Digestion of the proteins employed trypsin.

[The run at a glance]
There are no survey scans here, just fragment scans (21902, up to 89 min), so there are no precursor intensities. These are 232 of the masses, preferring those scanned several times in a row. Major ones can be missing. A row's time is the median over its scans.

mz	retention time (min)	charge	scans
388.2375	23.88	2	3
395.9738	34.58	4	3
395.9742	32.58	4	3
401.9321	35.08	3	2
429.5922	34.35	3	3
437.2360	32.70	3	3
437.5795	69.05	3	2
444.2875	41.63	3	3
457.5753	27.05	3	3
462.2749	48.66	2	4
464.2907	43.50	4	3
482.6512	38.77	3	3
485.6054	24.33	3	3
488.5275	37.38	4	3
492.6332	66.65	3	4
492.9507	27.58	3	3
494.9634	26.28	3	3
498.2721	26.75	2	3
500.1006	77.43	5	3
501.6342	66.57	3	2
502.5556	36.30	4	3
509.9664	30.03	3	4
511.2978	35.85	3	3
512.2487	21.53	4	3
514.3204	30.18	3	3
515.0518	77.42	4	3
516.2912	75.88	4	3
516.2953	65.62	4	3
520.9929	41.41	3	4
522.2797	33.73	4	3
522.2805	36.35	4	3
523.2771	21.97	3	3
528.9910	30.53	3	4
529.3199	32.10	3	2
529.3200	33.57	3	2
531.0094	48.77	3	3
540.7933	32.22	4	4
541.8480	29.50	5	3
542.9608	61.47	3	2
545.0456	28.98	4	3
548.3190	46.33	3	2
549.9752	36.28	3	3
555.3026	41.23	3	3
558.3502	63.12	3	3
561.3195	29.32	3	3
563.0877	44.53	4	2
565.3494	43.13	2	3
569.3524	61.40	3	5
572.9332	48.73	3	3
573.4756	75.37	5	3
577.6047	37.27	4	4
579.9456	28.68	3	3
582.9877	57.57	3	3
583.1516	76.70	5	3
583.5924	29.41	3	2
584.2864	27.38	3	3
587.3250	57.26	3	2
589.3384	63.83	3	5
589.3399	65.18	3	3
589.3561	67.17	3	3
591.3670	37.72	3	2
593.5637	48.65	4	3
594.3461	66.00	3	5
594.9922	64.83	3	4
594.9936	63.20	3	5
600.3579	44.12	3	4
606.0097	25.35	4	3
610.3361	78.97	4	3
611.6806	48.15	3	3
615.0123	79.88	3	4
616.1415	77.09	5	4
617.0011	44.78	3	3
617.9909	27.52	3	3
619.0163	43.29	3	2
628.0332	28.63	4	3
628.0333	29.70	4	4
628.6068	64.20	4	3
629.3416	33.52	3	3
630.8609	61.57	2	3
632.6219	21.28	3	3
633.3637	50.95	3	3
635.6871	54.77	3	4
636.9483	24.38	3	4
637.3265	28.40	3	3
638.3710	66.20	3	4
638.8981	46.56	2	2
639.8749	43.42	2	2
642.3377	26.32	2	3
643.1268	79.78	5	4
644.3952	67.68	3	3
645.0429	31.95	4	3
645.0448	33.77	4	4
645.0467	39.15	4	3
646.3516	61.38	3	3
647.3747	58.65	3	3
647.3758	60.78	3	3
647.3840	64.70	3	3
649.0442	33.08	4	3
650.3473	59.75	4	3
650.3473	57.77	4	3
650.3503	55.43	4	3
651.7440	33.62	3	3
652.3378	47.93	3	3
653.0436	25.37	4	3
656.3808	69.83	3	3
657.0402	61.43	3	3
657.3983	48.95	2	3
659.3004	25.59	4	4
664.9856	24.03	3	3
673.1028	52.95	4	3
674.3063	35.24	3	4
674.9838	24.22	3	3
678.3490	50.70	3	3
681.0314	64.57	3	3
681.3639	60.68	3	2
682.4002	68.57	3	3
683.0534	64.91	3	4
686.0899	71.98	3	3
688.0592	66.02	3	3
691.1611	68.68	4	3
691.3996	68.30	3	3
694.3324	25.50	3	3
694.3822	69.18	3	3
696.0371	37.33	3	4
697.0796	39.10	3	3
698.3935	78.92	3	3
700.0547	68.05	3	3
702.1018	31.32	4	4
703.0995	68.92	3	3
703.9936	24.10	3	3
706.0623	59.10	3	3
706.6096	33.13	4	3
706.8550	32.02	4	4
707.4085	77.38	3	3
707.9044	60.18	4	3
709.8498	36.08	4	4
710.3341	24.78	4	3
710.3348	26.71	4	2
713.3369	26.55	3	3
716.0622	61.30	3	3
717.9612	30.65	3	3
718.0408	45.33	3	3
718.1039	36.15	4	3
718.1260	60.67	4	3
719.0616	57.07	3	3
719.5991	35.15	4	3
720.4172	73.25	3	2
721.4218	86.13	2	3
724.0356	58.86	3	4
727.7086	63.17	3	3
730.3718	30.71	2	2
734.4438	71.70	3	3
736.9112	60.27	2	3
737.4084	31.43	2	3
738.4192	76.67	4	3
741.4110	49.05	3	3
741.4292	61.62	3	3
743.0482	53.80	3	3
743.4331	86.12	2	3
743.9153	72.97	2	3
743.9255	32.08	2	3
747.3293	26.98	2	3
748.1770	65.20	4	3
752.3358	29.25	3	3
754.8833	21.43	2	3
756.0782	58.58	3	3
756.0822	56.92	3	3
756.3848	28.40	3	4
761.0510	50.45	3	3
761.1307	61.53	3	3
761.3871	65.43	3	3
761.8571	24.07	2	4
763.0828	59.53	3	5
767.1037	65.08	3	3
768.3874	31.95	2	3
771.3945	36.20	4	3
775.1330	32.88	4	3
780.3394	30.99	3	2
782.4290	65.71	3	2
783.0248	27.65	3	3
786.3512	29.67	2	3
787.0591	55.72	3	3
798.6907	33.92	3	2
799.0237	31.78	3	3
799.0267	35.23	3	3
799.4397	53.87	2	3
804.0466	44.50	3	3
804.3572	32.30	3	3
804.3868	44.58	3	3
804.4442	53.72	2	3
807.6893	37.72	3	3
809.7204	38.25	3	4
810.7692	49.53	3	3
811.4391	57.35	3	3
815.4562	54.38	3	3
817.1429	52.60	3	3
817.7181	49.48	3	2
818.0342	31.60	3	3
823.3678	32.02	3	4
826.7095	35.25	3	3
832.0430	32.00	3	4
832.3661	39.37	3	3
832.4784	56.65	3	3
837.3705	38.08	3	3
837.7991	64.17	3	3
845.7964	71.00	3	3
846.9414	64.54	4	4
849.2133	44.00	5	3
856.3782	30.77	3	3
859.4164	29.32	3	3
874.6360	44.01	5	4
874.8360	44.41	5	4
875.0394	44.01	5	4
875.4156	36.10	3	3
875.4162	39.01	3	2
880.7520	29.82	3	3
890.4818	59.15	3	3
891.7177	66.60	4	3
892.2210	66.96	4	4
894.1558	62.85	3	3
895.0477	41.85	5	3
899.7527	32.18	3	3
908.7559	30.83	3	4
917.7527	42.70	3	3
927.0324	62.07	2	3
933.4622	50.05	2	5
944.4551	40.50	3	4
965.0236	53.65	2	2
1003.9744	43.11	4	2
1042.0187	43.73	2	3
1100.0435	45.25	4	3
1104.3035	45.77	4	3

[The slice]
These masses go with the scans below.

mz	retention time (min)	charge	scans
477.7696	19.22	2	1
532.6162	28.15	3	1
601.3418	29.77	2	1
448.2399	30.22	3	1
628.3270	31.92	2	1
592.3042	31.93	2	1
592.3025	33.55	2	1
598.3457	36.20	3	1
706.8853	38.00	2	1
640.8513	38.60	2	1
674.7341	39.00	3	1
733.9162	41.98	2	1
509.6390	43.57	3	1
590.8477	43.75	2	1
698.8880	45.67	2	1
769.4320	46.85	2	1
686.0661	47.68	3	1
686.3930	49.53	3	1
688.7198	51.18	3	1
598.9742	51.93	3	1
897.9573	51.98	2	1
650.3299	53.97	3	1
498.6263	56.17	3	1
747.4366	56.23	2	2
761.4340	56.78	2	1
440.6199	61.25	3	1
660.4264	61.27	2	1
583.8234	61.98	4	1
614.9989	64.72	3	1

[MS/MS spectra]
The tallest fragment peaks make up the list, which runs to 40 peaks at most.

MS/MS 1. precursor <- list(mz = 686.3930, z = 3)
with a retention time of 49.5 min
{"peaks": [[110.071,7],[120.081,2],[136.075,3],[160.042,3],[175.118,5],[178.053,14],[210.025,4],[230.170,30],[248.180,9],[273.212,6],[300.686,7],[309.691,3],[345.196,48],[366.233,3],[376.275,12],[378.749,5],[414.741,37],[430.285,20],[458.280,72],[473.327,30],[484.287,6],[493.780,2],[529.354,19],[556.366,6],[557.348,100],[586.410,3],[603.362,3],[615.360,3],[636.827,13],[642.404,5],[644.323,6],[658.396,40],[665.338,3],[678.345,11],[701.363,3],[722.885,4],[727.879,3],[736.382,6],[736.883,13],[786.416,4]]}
Putative peptide: (tmt)-DVRIN(deam)SNEELALPK(tmt)
Match probability: 0.95
Other possibilities: n/a
Fragment matches:
230.170 → cleaved tag
300.686 → b3++
345.196 → b1
376.275 → y1
414.741 → b5++
473.327 → y2
484.287 → internal VRIN(deam)
586.410 → y3
644.323 → b9++
736.382 → b11++

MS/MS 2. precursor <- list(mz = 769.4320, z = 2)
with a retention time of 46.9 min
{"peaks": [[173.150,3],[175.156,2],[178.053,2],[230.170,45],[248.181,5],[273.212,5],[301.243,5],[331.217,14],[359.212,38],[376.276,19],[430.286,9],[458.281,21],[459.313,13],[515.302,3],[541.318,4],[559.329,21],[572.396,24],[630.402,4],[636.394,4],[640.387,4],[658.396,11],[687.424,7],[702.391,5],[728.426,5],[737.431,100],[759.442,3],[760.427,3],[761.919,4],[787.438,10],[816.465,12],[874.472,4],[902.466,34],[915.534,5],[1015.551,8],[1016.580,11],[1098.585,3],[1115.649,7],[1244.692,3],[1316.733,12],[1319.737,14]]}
Putative peptide: (tmt)-EVTVEDLM(ox)K(tmt)
Match probability: 0.99
Other possibilities: n/a
Fragment matches:
230.170 → cleaved tag
331.217 → a1
359.212 → b1
376.276 → y1
430.286 → a2
458.281 → b2
459.313 → y2-CH4SO
541.318 → b3-H2O
559.329 → b3
572.396 → y3-CH4SO
630.402 → a4
636.394 → y3
640.387 → b4-H2O
658.396 → b4
687.424 → y4-CH4SO
737.431 → precursor-CH4SO++
759.442 → a5
760.427 → precursor-H2O++
787.438 → b5
816.465 → y5-CH4SO
874.472 → a6
902.466 → b6
915.534 → y6-CH4SO
1015.551 → b7
1016.580 → y7-CH4SO
1098.585 → b8-CH4SO
1115.649 → y8-CH4SO

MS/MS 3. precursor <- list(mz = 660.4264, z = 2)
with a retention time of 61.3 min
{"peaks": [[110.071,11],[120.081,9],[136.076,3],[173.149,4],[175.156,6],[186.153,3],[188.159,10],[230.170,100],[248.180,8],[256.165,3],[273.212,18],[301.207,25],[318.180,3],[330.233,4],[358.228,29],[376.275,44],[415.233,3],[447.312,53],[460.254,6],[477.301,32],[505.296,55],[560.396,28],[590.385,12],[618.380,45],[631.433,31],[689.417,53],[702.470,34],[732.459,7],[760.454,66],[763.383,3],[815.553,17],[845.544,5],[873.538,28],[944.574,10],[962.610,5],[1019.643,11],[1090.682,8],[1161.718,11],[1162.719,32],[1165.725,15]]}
Putative peptide: (tmt)-AGFLAAIAK(tmt)
Match probability: 0.99
Other possibilities: n/a
Fragment matches:
120.081 → immonium F
230.170 → cleaved tag
256.165 → internal LAA
273.212 → a1
301.207 → b1
318.180 → internal GFL
330.233 → a2
358.228 → b2
376.275 → y1
447.312 → y2
477.301 → a3
505.296 → b3
560.396 → y3
590.385 → a4
618.380 → b4
631.433 → y4
689.417 → b5
702.470 → y5
732.459 → a6
760.454 → b6
815.553 → y6
845.544 → a7
873.538 → b7
944.574 → b8
1019.643 → y8

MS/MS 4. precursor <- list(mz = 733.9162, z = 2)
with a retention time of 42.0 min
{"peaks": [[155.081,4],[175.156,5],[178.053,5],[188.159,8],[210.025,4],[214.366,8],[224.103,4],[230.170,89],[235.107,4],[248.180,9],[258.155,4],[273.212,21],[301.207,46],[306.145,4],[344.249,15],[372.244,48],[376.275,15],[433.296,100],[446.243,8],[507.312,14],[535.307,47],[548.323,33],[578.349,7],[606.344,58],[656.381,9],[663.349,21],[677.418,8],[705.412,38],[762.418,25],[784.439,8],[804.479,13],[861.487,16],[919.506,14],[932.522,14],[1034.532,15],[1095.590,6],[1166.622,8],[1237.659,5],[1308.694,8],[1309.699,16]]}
Putative peptide: (tmt)-AAYAVVDDGK(tmt)
Match probability: 0.99
Other possibilities: n/a
Fragment matches:
230.170 → cleaved tag
235.107 → internal AY
273.212 → a1
301.207 → b1
306.145 → internal AYA
344.249 → a2
372.244 → b2
376.275 → y1
433.296 → y2
507.312 → a3
535.307 → b3
548.323 → y3
578.349 → a4
606.344 → b4
663.349 → y4
677.418 → a5
705.412 → b5
762.418 → y5
804.479 → b6
861.487 → y6
919.506 → b7
932.522 → y7
1034.532 → b8
1095.590 → y8
1166.622 → y9

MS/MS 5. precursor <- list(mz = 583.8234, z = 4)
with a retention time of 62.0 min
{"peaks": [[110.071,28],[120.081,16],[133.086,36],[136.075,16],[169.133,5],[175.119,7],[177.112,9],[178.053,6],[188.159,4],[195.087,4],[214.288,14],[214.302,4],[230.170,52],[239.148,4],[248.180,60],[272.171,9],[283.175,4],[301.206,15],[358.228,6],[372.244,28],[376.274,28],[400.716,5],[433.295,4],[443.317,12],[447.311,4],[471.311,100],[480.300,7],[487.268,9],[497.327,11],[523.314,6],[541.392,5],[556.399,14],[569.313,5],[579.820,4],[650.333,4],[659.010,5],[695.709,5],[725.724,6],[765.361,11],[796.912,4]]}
Putative peptide: no confident match

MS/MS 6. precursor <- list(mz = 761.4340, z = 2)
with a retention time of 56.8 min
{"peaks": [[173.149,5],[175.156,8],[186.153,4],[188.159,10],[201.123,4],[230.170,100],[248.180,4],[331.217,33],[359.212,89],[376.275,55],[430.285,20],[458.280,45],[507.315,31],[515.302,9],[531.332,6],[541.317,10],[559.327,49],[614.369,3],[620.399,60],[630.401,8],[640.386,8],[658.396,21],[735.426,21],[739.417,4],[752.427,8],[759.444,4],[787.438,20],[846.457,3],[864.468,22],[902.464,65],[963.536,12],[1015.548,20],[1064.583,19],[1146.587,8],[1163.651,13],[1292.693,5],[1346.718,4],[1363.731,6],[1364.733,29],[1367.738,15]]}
Relative to scan 2, this peptide measures about 16.00 Da lighter. Shared peaks include scan 2's b1, b2, b3, b4, b5, b6, b7 and y1. Moved by the same mass: scan 2's y3 to 620.399.
Putative peptide: (tmt)-EVTVEDLMK(tmt)
Match probability: 0.99
Other possibilities: n/a
Fragment matches:
201.123 → internal VT
230.170 → cleaved tag
331.217 → a1
359.212 → b1
376.275 → y1
430.285 → a2
458.280 → b2
507.315 → y2
531.332 → a3
541.317 → b3-H2O
559.327 → b3
620.399 → y3
630.401 → a4
640.386 → b4-H2O
658.396 → b4
735.426 → y4
752.427 → precursor-H2O++
759.444 → a5
787.438 → b5
846.457 → y5-H2O
864.468 → y5
902.464 → b6
963.536 → y6
1015.548 → b7
1064.583 → y7
1146.587 → b8
1163.651 → y8

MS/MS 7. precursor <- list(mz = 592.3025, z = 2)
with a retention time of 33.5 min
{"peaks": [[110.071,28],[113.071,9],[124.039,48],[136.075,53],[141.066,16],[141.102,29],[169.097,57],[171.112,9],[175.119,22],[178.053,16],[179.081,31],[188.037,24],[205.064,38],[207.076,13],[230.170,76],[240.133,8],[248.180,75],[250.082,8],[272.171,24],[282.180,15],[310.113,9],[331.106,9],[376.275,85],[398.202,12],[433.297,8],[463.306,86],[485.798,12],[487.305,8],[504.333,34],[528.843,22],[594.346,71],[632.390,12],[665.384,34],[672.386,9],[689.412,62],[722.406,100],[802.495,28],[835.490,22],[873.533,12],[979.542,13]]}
Putative peptide: GM(ox)GSLGAMSK(tmt)
Match probability: 0.99
Other possibilities: n/a
Fragment matches:
141.066 → b2-CH4SO
205.064 → b2
230.170 → cleaved tag
331.106 → b4-H2O
376.275 → y1
398.202 → b5-CH4SO
463.306 → y2
594.346 → y3
665.384 → y4
722.406 → y5
835.490 → y6
979.542 → y8

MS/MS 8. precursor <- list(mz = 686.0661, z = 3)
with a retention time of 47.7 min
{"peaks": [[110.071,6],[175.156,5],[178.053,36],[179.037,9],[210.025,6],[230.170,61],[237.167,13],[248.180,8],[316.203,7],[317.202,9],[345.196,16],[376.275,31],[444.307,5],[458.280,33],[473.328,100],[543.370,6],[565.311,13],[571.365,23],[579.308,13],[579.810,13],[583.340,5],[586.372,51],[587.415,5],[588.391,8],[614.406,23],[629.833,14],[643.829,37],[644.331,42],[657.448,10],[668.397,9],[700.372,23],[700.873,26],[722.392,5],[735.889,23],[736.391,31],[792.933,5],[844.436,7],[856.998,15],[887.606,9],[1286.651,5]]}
Against scan 1, the neutral mass is about 0.98 Da lighter. The peaks in common include scan 1's b1, y1 and y2. Shifted by that mass, divided by the ion's charge: that scan's b9++ to 643.829, b11++ to 735.889.
Putative peptide: (tmt)-DVRINSNEELALPK(tmt)
Match probability: 0.99
Other possibilities: n/a
Fragment matches:
230.170 → cleaved tag
237.167 → y2++
317.202 → a1
345.196 → b1
376.275 → y1
473.328 → y2
579.308 → b8++
579.810 → b8++ isotope
583.340 → b3-NH3
643.829 → b9++
644.331 → b9++ isotope
657.448 → y4
700.372 → b10++
700.873 → b10++ isotope
735.889 → b11++
736.391 → b11++ isotope
1286.651 → b9

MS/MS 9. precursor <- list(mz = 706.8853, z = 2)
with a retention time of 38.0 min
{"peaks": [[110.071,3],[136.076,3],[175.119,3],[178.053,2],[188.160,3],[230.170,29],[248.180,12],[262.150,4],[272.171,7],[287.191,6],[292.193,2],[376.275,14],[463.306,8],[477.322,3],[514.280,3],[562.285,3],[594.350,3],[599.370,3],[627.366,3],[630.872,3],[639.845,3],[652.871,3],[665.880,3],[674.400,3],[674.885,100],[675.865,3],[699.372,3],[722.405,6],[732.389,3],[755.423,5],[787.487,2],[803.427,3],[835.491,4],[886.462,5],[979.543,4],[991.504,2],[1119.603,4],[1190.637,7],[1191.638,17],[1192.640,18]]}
Compared with scan 7, this peptide measures about 229.17 Da heavier. The peaks in common include scan 7's y1, y2, y3, y5, y6 and y8.
Putative peptide: (tmt)-GM(ox)GSLGAMSK(tmt)
Match probability: 0.85
Other possibilities: another sequence or form (prob. 0.15)
Fragment matches:
230.170 → cleaved tag
287.191 → b1
376.275 → y1
463.306 → y2
514.280 → b4-CH4SO
594.350 → y3
627.366 → b5-CH4SO
674.885 → precursor-CH4SO++
722.405 → y5
755.423 → b7-CH4SO
835.491 → y6
886.462 → b8-CH4SO
979.543 → y8

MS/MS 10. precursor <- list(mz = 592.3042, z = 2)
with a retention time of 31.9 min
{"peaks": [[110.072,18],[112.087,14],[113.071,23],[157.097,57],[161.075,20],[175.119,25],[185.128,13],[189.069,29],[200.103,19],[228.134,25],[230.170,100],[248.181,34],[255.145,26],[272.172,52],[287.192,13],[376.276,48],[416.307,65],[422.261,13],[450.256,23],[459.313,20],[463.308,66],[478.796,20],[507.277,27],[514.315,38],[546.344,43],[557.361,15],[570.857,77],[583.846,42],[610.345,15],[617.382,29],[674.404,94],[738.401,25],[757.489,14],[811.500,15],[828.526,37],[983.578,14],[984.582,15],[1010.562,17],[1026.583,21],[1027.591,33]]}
Putative peptide: GMGSLGAM(ox)SK(tmt)
Match probability: 0.99
Other possibilities: n/a
Fragment matches:
161.075 → a2
189.069 → b2
230.170 → cleaved tag
376.276 → y1
463.308 → y2
546.344 → y3-CH4SO
610.345 → y3
617.382 → y4-CH4SO
674.404 → y5-CH4SO
738.401 → y5

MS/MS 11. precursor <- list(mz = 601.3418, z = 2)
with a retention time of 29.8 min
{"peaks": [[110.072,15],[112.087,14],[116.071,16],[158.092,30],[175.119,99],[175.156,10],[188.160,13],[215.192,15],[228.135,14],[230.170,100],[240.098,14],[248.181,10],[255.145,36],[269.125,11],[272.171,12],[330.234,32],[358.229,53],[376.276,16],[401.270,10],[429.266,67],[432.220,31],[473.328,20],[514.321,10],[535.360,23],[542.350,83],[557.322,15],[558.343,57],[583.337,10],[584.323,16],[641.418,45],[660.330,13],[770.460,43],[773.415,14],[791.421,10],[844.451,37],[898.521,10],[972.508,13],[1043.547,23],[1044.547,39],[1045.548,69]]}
Putative peptide: (tmt)-QAIVEQER
Match probability: 0.99
Other possibilities: n/a
Fragment matches:
112.087 → immonium R-NH3
158.092 → y1-NH3
175.119 → y1
230.170 → cleaved tag
330.234 → a1
358.229 → b1
401.270 → a2
429.266 → b2
432.220 → y3
542.350 → b3
641.418 → b4
660.330 → y5
770.460 → b5
773.415 → y6
844.451 → y7
898.521 → b6

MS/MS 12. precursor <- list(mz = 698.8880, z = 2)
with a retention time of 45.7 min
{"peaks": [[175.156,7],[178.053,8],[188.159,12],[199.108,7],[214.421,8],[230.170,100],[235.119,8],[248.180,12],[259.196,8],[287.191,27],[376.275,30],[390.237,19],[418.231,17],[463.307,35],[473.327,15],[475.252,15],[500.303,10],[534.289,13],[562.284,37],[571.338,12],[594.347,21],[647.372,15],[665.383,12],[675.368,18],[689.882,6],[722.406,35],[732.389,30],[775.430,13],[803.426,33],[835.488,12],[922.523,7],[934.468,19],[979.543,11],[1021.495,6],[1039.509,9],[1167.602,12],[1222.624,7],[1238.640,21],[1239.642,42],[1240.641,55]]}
Relative to scan 9, the neutral mass is about 15.99 Da lighter. Recurring here: that scan's b1, y1, y2, y3, y5, y6 and y8.
Putative peptide: (tmt)-GMGSLGAMSK(tmt)
Match probability: 0.99
Other possibilities: n/a
Fragment matches:
230.170 → cleaved tag
259.196 → a1
287.191 → b1
376.275 → y1
390.237 → a2
418.231 → b2
463.307 → y2
475.252 → b3
534.289 → a4
562.284 → b4
594.347 → y3
647.372 → y4-H2O
665.383 → y4
675.368 → b5
689.882 → precursor-H2O++
722.406 → y5
732.389 → b6
775.430 → a7
803.426 → b7
835.488 → y6
922.523 → y7
934.468 → b8
979.543 → y8
1021.495 → b9

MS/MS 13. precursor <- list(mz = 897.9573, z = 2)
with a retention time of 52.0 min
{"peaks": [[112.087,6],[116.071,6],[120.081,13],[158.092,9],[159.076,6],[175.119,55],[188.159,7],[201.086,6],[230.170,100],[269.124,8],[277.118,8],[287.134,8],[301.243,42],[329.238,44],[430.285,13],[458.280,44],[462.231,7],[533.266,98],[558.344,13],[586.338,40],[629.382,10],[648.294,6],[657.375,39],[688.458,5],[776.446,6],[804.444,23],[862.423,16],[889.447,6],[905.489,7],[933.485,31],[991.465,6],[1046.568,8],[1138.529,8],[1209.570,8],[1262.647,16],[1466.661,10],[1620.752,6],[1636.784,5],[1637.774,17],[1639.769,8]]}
Putative peptide: (tmt)-VEQAFELTDASAER
Match probability: 0.99
Other possibilities: n/a
Fragment matches:
112.087 → immonium R-NH3
120.081 → immonium F
158.092 → y1-NH3
159.076 → internal AS
175.119 → y1
201.086 → internal AE
230.170 → cleaved tag
277.118 → internal FE
287.134 → y2-NH3
301.243 → a1
329.238 → b1
430.285 → a2
458.280 → b2
462.231 → y4
533.266 → y5
558.344 → a3
586.338 → b3
629.382 → a4
648.294 → y6
657.375 → b4
776.446 → a5
804.444 → b5
862.423 → y8
889.447 → precursor-NH3++
905.489 → a6
933.485 → b6
991.465 → y9
1046.568 → b7
1138.529 → y10
1209.570 → y11
1262.647 → b9
1466.661 → y13

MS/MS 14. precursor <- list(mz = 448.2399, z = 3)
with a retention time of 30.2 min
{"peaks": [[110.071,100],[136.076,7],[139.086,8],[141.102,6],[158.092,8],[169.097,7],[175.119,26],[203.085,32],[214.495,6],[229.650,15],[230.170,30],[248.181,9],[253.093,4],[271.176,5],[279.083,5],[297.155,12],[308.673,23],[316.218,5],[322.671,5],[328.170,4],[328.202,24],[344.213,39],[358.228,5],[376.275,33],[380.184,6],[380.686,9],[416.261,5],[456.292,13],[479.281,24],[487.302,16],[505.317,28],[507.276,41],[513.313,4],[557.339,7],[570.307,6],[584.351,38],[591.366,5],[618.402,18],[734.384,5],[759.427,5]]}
Putative peptide: (tmt)-NYHDPAQLR
Match probability: 0.99
Other possibilities: n/a
Fragment matches:
110.071 → immonium H
136.076 → immonium Y
141.102 → internal PA-CO
158.092 → y1-NH3
169.097 → internal PA
175.119 → y1
230.170 → cleaved tag
253.093 → internal HD
271.176 → y2-NH3
297.155 → internal PAQ
316.218 → a1
322.671 → b3++
344.213 → b1
380.184 → b4++
416.261 → y3
479.281 → a2
487.302 → y4
507.276 → b2
584.351 → y5

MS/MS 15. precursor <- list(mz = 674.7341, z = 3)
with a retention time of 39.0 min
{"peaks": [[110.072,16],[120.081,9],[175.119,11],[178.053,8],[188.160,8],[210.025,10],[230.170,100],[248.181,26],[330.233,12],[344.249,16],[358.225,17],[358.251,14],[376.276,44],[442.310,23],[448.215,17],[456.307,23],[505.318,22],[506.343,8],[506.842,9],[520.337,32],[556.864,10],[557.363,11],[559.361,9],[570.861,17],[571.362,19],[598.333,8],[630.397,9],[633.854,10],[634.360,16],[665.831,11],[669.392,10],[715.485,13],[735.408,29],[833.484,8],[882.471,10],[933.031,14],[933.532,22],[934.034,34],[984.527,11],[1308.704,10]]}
Putative peptide: (tmt)-QK(tmt)PVQTFTEEK(tmt)
Match probability: 0.99
Other possibilities: n/a
Fragment matches:
120.081 → immonium F
230.170 → cleaved tag
330.233 → a1
358.225 → b1
376.276 → y1
456.307 → b4++
505.318 → y2
520.337 → b5++
570.861 → b6++
571.362 → b6++ isotope
634.360 → y3
715.485 → b2
735.408 → y4
882.471 → y5

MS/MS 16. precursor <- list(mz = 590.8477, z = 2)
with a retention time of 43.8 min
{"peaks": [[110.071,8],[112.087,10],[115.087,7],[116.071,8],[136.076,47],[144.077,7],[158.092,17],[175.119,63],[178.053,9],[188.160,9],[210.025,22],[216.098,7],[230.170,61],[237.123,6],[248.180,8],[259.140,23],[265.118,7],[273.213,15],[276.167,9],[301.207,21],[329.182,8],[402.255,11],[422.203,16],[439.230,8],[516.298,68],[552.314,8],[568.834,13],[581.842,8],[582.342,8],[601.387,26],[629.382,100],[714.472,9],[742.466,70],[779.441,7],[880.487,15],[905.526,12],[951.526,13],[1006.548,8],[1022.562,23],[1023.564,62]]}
Putative peptide: (tmt)-ATNLLYTR
Match probability: 0.99
Other possibilities: n/a
Fragment matches:
112.087 → immonium R-NH3
136.076 → immonium Y
158.092 → y1-NH3
175.119 → y1
216.098 → internal TN
230.170 → cleaved tag
237.123 → internal YT-CO
259.140 → y2-NH3
265.118 → internal YT
273.213 → a1
276.167 → y2
301.207 → b1
329.182 → internal TNL
402.255 → b2
422.203 → y3-NH3
439.230 → y3
516.298 → b3
552.314 → y4
581.842 → precursor-H2O++
582.342 → precursor-H2O++ isotope
601.387 → a4
629.382 → b4
714.472 → a5
742.466 → b5
779.441 → y6
880.487 → y7
905.526 → b6

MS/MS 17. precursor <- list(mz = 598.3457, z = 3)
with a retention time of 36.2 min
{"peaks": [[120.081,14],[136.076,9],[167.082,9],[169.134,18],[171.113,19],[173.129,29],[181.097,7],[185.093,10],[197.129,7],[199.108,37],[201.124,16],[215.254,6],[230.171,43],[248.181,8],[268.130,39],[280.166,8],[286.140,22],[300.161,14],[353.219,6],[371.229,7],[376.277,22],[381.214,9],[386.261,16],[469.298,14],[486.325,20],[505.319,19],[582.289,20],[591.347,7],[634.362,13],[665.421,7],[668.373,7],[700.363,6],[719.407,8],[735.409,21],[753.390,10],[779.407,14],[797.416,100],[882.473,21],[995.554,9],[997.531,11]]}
Relative to scan 15, the neutral mass is about 229.17 Da lighter. Shared peaks include scan 15's y1, y2, y3, y4 and y5. Shifted by that mass: scan 15's b2 to 486.325.
Putative peptide: QK(tmt)PVQTFTEEK(tmt)
Match probability: 0.99
Other possibilities: n/a
Fragment matches:
120.081 → immonium F
230.171 → cleaved tag
376.277 → y1
469.298 → b2-NH3
486.325 → b2
505.319 → y2
634.362 → y3
665.421 → b4-NH3
735.409 → y4
882.473 → y5

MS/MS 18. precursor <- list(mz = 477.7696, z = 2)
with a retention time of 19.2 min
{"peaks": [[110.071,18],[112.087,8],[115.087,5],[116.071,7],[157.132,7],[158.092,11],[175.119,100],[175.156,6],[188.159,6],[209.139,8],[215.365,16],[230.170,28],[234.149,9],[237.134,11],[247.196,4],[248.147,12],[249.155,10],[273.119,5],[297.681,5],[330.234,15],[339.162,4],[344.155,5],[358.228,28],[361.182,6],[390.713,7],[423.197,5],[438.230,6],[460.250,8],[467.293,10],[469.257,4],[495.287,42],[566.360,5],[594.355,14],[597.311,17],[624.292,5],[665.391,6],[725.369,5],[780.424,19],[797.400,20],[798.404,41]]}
Putative peptide: no reliable match

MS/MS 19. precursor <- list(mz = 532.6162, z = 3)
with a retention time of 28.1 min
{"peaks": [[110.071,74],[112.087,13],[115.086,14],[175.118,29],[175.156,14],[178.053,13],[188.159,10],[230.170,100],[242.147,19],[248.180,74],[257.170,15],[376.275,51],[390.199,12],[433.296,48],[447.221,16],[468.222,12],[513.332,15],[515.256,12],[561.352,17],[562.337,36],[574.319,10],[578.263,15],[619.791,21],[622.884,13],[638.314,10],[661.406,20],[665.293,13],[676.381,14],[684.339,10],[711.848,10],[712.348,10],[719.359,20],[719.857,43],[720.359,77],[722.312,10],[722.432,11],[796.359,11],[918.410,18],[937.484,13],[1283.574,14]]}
Putative peptide: (tmt)-C(cam)GMSGGRVEGK(tmt)
Match probability: 0.99
Other possibilities: n/a
Fragment matches:
112.087 → immonium R-NH3
230.170 → cleaved tag
376.275 → y1
390.199 → b1
433.296 → y2
447.221 → b2
468.222 → b7++
562.337 → y3
578.263 → b3
661.406 → y4
665.293 → b4
722.312 → b5
918.410 → b7-NH3

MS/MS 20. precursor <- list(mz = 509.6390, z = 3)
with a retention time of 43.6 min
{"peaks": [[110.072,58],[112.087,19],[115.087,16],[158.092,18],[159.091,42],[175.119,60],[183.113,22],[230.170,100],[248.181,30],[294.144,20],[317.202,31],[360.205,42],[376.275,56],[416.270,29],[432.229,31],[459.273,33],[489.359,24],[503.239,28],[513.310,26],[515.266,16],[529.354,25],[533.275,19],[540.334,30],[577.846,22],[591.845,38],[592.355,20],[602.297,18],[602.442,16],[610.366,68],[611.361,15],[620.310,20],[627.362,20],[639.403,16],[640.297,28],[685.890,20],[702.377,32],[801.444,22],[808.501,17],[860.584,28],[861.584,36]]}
Putative peptide: (tmt)-EGFRVVPPAAVR
Match probability: 0.99
Other possibilities: n/a
Fragment matches:
112.087 → immonium R-NH3
158.092 → y1-NH3
175.119 → y1
230.170 → cleaved tag
360.205 → b4++
459.273 → b6++
513.310 → y5
591.845 → b9++
610.366 → y6
627.362 → b10++
702.377 → b4-NH3
801.444 → b5-NH3
808.501 → y8

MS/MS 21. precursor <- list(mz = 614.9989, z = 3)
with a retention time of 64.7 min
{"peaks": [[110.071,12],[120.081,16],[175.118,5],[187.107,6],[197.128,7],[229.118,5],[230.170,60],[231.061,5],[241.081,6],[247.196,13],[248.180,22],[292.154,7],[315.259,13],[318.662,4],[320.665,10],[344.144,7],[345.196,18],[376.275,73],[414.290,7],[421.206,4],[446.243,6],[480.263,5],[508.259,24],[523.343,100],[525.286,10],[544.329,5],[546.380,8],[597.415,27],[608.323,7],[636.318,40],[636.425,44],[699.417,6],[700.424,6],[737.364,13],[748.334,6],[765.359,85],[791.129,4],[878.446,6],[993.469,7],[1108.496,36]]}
Putative peptide: (tmt)-DYQEIDDVLFK(tmt)
Match probability: 0.99
Other possibilities: n/a
Fragment matches:
120.081 → immonium F
229.118 → internal ID
230.170 → cleaved tag
231.061 → internal DD
344.144 → internal IDD
345.196 → b1
376.275 → y1
480.263 → a2
508.259 → b2
523.343 → y2
608.323 → a3
636.318 → b3
636.425 → y3
737.364 → a4
748.334 → b4-NH3
765.359 → b4
878.446 → b5
993.469 → b6
1108.496 → b7

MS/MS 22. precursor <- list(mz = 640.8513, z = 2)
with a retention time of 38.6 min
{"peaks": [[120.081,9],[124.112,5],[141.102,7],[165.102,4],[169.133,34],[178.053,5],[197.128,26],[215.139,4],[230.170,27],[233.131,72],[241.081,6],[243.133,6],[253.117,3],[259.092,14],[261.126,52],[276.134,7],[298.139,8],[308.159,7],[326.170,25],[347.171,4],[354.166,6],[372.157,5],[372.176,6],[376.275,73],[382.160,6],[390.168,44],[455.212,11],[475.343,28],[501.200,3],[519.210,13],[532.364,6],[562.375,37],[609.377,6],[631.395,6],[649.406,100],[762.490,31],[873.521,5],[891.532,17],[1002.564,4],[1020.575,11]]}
Putative peptide: M(ox)LEEISSVK(tmt)
Match probability: 0.99
Other possibilities: n/a
Fragment matches:
197.128 → b2-CH4SO
215.139 → internal LE-CO
230.170 → cleaved tag
233.131 → a2
241.081 → internal EE-H2O
243.133 → internal LE
259.092 → internal EE
261.126 → b2
326.170 → b3-CH4SO
354.166 → internal LEE-H2O
372.157 → b3-H2O
372.176 → internal LEE
376.275 → y1
390.168 → b3
455.212 → b4-CH4SO
475.343 → y2
501.200 → b4-H2O
519.210 → b4
562.375 → y3
631.395 → y4-H2O
649.406 → y4
762.490 → y5
873.521 → y6-H2O
891.532 → y6
1002.564 → y7-H2O
1020.575 → y7

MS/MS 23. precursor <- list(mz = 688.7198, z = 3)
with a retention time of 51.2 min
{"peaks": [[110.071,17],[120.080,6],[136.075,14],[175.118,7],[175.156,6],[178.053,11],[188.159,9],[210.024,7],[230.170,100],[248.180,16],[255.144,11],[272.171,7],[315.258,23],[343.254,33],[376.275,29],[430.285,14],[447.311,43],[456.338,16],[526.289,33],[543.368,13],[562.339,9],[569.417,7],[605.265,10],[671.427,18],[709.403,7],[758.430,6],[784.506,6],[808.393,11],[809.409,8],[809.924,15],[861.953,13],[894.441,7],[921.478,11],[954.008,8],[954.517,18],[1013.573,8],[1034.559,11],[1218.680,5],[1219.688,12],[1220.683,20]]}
Putative peptide: (tmt)-ISIQLNDGREFDAK(tmt)
Match probability: 0.99
Other possibilities: n/a
Fragment matches:
120.080 → immonium F
230.170 → cleaved tag
315.258 → a1
343.254 → b1
376.275 → y1
430.285 → b2
447.311 → y2
526.289 → y7++
543.368 → b3
562.339 → y3
671.427 → b4
709.403 → y4
784.506 → b5
1013.573 → b7

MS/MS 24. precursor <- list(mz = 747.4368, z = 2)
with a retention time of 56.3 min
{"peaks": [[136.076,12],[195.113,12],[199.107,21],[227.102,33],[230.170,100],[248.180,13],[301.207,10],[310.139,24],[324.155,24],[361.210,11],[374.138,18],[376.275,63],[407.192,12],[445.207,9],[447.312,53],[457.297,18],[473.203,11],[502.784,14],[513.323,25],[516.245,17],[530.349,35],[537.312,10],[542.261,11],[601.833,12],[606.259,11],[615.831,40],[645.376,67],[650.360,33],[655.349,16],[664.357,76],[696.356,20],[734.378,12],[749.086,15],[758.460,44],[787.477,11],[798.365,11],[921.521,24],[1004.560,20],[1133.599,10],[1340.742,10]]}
Putative peptide: (tmt)-MLEEISSVK(tmt)
Match probability: 0.90
Other possibilities: n/a
Fragment matches:
230.170 → cleaved tag
361.210 → b1
376.275 → y1

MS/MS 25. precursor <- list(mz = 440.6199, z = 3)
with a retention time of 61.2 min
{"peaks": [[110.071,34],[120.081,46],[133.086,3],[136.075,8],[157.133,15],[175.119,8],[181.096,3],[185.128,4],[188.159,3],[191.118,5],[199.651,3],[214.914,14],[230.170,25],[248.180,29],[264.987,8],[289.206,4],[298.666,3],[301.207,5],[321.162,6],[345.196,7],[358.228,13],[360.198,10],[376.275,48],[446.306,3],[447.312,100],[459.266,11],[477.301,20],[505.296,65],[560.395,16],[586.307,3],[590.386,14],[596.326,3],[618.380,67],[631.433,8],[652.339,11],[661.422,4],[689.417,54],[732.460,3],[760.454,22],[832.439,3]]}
The same neutral mass as scan 3, in a different charge state and at about the same time. Recurring here: scan 3's b3, b4, b5, b6, y1, y2, y3 and y4.
Putative peptide: (tmt)-AGFLAAIAK(tmt)
Match probability: 0.99
Other possibilities: n/a
Fragment matches:
120.081 → immonium F
157.133 → internal LA-CO
185.128 → internal LA
230.170 → cleaved tag
301.207 → b1
358.228 → b2
376.275 → y1
447.312 → y2
477.301 → a3
505.296 → b3
560.395 → y3
590.386 → a4
618.380 → b4
631.433 → y4
661.422 → a5
689.417 → b5
732.460 → a6
760.454 → b6

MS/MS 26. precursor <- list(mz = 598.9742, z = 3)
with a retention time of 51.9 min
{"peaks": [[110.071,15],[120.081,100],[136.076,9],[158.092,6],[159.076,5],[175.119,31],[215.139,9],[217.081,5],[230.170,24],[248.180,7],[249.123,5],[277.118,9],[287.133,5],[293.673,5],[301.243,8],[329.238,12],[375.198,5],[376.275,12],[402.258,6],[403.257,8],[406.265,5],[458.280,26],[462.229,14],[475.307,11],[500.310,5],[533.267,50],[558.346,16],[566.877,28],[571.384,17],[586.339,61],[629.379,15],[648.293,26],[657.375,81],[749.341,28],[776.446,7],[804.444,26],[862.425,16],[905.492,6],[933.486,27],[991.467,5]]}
Same neutral mass as scan 13, in a different charge state and at about the same time. Recurring here: scan 13's b5, b6, y1, y4, y5, y6, y8 and y9.
Putative peptide: (tmt)-VEQAFELTDASAER
Match probability: 0.99
Other possibilities: n/a
Fragment matches:
120.081 → immonium F
158.092 → y1-NH3
159.076 → internal AS
175.119 → y1
215.139 → internal LT
217.081 → internal TD
230.170 → cleaved tag
249.123 → internal FE-CO
277.118 → internal FE
287.133 → y2-NH3
301.243 → a1
329.238 → b1
375.198 → y3
458.280 → b2
462.229 → y4
533.267 → y5
558.346 → a3
586.339 → b3
629.379 → a4
648.293 → y6
657.375 → b4
749.341 → y7
776.446 → a5
804.444 → b5
862.425 → y8
905.492 → a6
933.486 → b6
991.467 → y9

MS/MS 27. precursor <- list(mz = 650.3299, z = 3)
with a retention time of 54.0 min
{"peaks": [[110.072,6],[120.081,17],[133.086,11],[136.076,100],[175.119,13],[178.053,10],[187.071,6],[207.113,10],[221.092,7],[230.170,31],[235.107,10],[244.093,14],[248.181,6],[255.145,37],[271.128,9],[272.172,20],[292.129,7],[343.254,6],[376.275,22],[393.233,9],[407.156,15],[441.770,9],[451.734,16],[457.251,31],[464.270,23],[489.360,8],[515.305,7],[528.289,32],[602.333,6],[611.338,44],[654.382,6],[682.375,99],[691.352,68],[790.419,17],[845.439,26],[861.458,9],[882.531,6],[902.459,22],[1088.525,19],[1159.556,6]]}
Putative peptide: (tmt)-YAFAYGADAVYAGQPR
Match probability: 0.99
Other possibilities: n/a
Fragment matches:
120.081 → immonium F
136.076 → immonium Y
175.119 → y1
187.071 → internal AD
207.113 → internal AY-CO
221.092 → internal YG
230.170 → cleaved tag
235.107 → internal AY
244.093 → internal GAD
255.145 → y2-NH3
272.172 → y2
292.129 → internal AYG
393.233 → b1
407.156 → internal YGAD
457.251 → y4
464.270 → b2
528.289 → y5
611.338 → b3
654.382 → a4
682.375 → b4
691.352 → y6
790.419 → y7
845.439 → b5
861.458 → y8
902.459 → b6
1088.525 → b8
1159.556 → b9

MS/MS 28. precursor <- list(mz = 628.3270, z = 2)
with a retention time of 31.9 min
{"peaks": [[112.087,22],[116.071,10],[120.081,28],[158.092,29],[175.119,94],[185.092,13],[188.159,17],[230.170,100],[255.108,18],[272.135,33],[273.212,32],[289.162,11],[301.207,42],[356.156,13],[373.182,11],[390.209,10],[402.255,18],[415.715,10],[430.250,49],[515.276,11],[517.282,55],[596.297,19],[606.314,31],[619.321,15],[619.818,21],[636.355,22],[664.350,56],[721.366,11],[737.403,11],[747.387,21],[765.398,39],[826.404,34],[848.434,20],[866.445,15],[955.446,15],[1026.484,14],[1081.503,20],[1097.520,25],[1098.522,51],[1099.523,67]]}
Putative peptide: (tmt)-AESFTTTNR
Match probability: 0.99
Other possibilities: n/a
Fragment matches:
112.087 → immonium R-NH3
120.081 → immonium F
158.092 → y1-NH3
175.119 → y1
230.170 → cleaved tag
272.135 → y2-NH3
273.212 → a1
289.162 → y2
301.207 → b1
373.182 → y3-NH3
390.209 → y3
402.255 → a2
430.250 → b2
517.282 → b3
619.321 → precursor-H2O++
619.818 → precursor-NH3++
636.355 → a4
664.350 → b4
721.366 → y6-H2O
737.403 → a5
747.387 → b5-H2O
765.398 → b5
826.404 → y7
848.434 → b6-H2O
866.445 → b6
955.446 → y8

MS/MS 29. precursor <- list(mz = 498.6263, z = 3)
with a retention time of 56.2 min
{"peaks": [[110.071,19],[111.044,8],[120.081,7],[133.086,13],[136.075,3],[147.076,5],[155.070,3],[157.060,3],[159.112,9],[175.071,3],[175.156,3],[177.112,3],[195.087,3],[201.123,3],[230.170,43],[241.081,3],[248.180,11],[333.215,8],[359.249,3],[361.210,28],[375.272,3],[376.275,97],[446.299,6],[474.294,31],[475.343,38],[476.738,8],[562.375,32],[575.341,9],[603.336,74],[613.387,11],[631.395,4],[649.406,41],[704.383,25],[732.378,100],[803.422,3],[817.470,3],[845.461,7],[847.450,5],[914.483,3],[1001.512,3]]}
Compared with scan 22, the neutral mass is about 213.17 Da heavier. The peaks in common include scan 22's y1, y2, y3 and y4. Shifted by that mass: scan 22's b2 to 474.294, b3 to 603.336, b4 to 732.378.
Putative peptide: (tmt)-MLEEISSVK(tmt)
Match probability: 0.99
Other possibilities: n/a
Fragment matches:
147.076 → internal SS-CO
157.060 → internal SS-H2O
175.071 → internal SS
201.123 → internal IS
230.170 → cleaved tag
333.215 → a1
359.249 → y1-NH3
361.210 → b1
376.275 → y1
446.299 → a2
474.294 → b2
475.343 → y2
562.375 → y3
575.341 → a3
603.336 → b3
631.395 → y4-H2O
649.406 → y4
704.383 → a4
732.378 → b4
817.470 → a5
845.461 → b5
914.483 → b6-H2O
1001.512 → b7-H2O

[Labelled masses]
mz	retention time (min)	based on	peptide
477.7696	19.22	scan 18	unlabelled
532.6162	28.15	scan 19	(tmt)-C(cam)GMSGGRVEGK(tmt)
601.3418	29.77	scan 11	(tmt)-QAIVEQER
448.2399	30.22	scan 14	(tmt)-NYHDPAQLR
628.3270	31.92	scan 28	(tmt)-AESFTTTNR
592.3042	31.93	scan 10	GMGSLGAM(ox)SK(tmt)
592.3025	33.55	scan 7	GM(ox)GSLGAMSK(tmt)
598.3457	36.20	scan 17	QK(tmt)PVQTFTEEK(tmt)
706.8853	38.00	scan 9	(tmt)-GM(ox)GSLGAMSK(tmt)
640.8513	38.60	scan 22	M(ox)LEEISSVK(tmt)
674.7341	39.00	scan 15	(tmt)-QK(tmt)PVQTFTEEK(tmt)
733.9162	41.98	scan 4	(tmt)-AAYAVVDDGK(tmt)
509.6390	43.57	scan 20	(tmt)-EGFRVVPPAAVR
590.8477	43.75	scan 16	(tmt)-ATNLLYTR
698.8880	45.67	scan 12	(tmt)-GMGSLGAMSK(tmt)
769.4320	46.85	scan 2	(tmt)-EVTVEDLM(ox)K(tmt)
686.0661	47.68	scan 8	(tmt)-DVRINSNEELALPK(tmt)
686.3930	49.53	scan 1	(tmt)-DVRIN(deam)SNEELALPK(tmt)
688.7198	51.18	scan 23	(tmt)-ISIQLNDGREFDAK(tmt)
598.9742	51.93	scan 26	(tmt)-VEQAFELTDASAER
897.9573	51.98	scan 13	(tmt)-VEQAFELTDASAER
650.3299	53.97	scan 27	(tmt)-YAFAYGADAVYAGQPR
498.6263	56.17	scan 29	(tmt)-MLEEISSVK(tmt)
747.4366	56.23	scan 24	(tmt)-MLEEISSVK(tmt)
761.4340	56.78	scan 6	(tmt)-EVTVEDLMK(tmt)
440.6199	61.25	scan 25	(tmt)-AGFLAAIAK(tmt)
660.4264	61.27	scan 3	(tmt)-AGFLAAIAK(tmt)
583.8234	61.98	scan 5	unlabelled
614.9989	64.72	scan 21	(tmt)-DYQEIDDVLFK(tmt)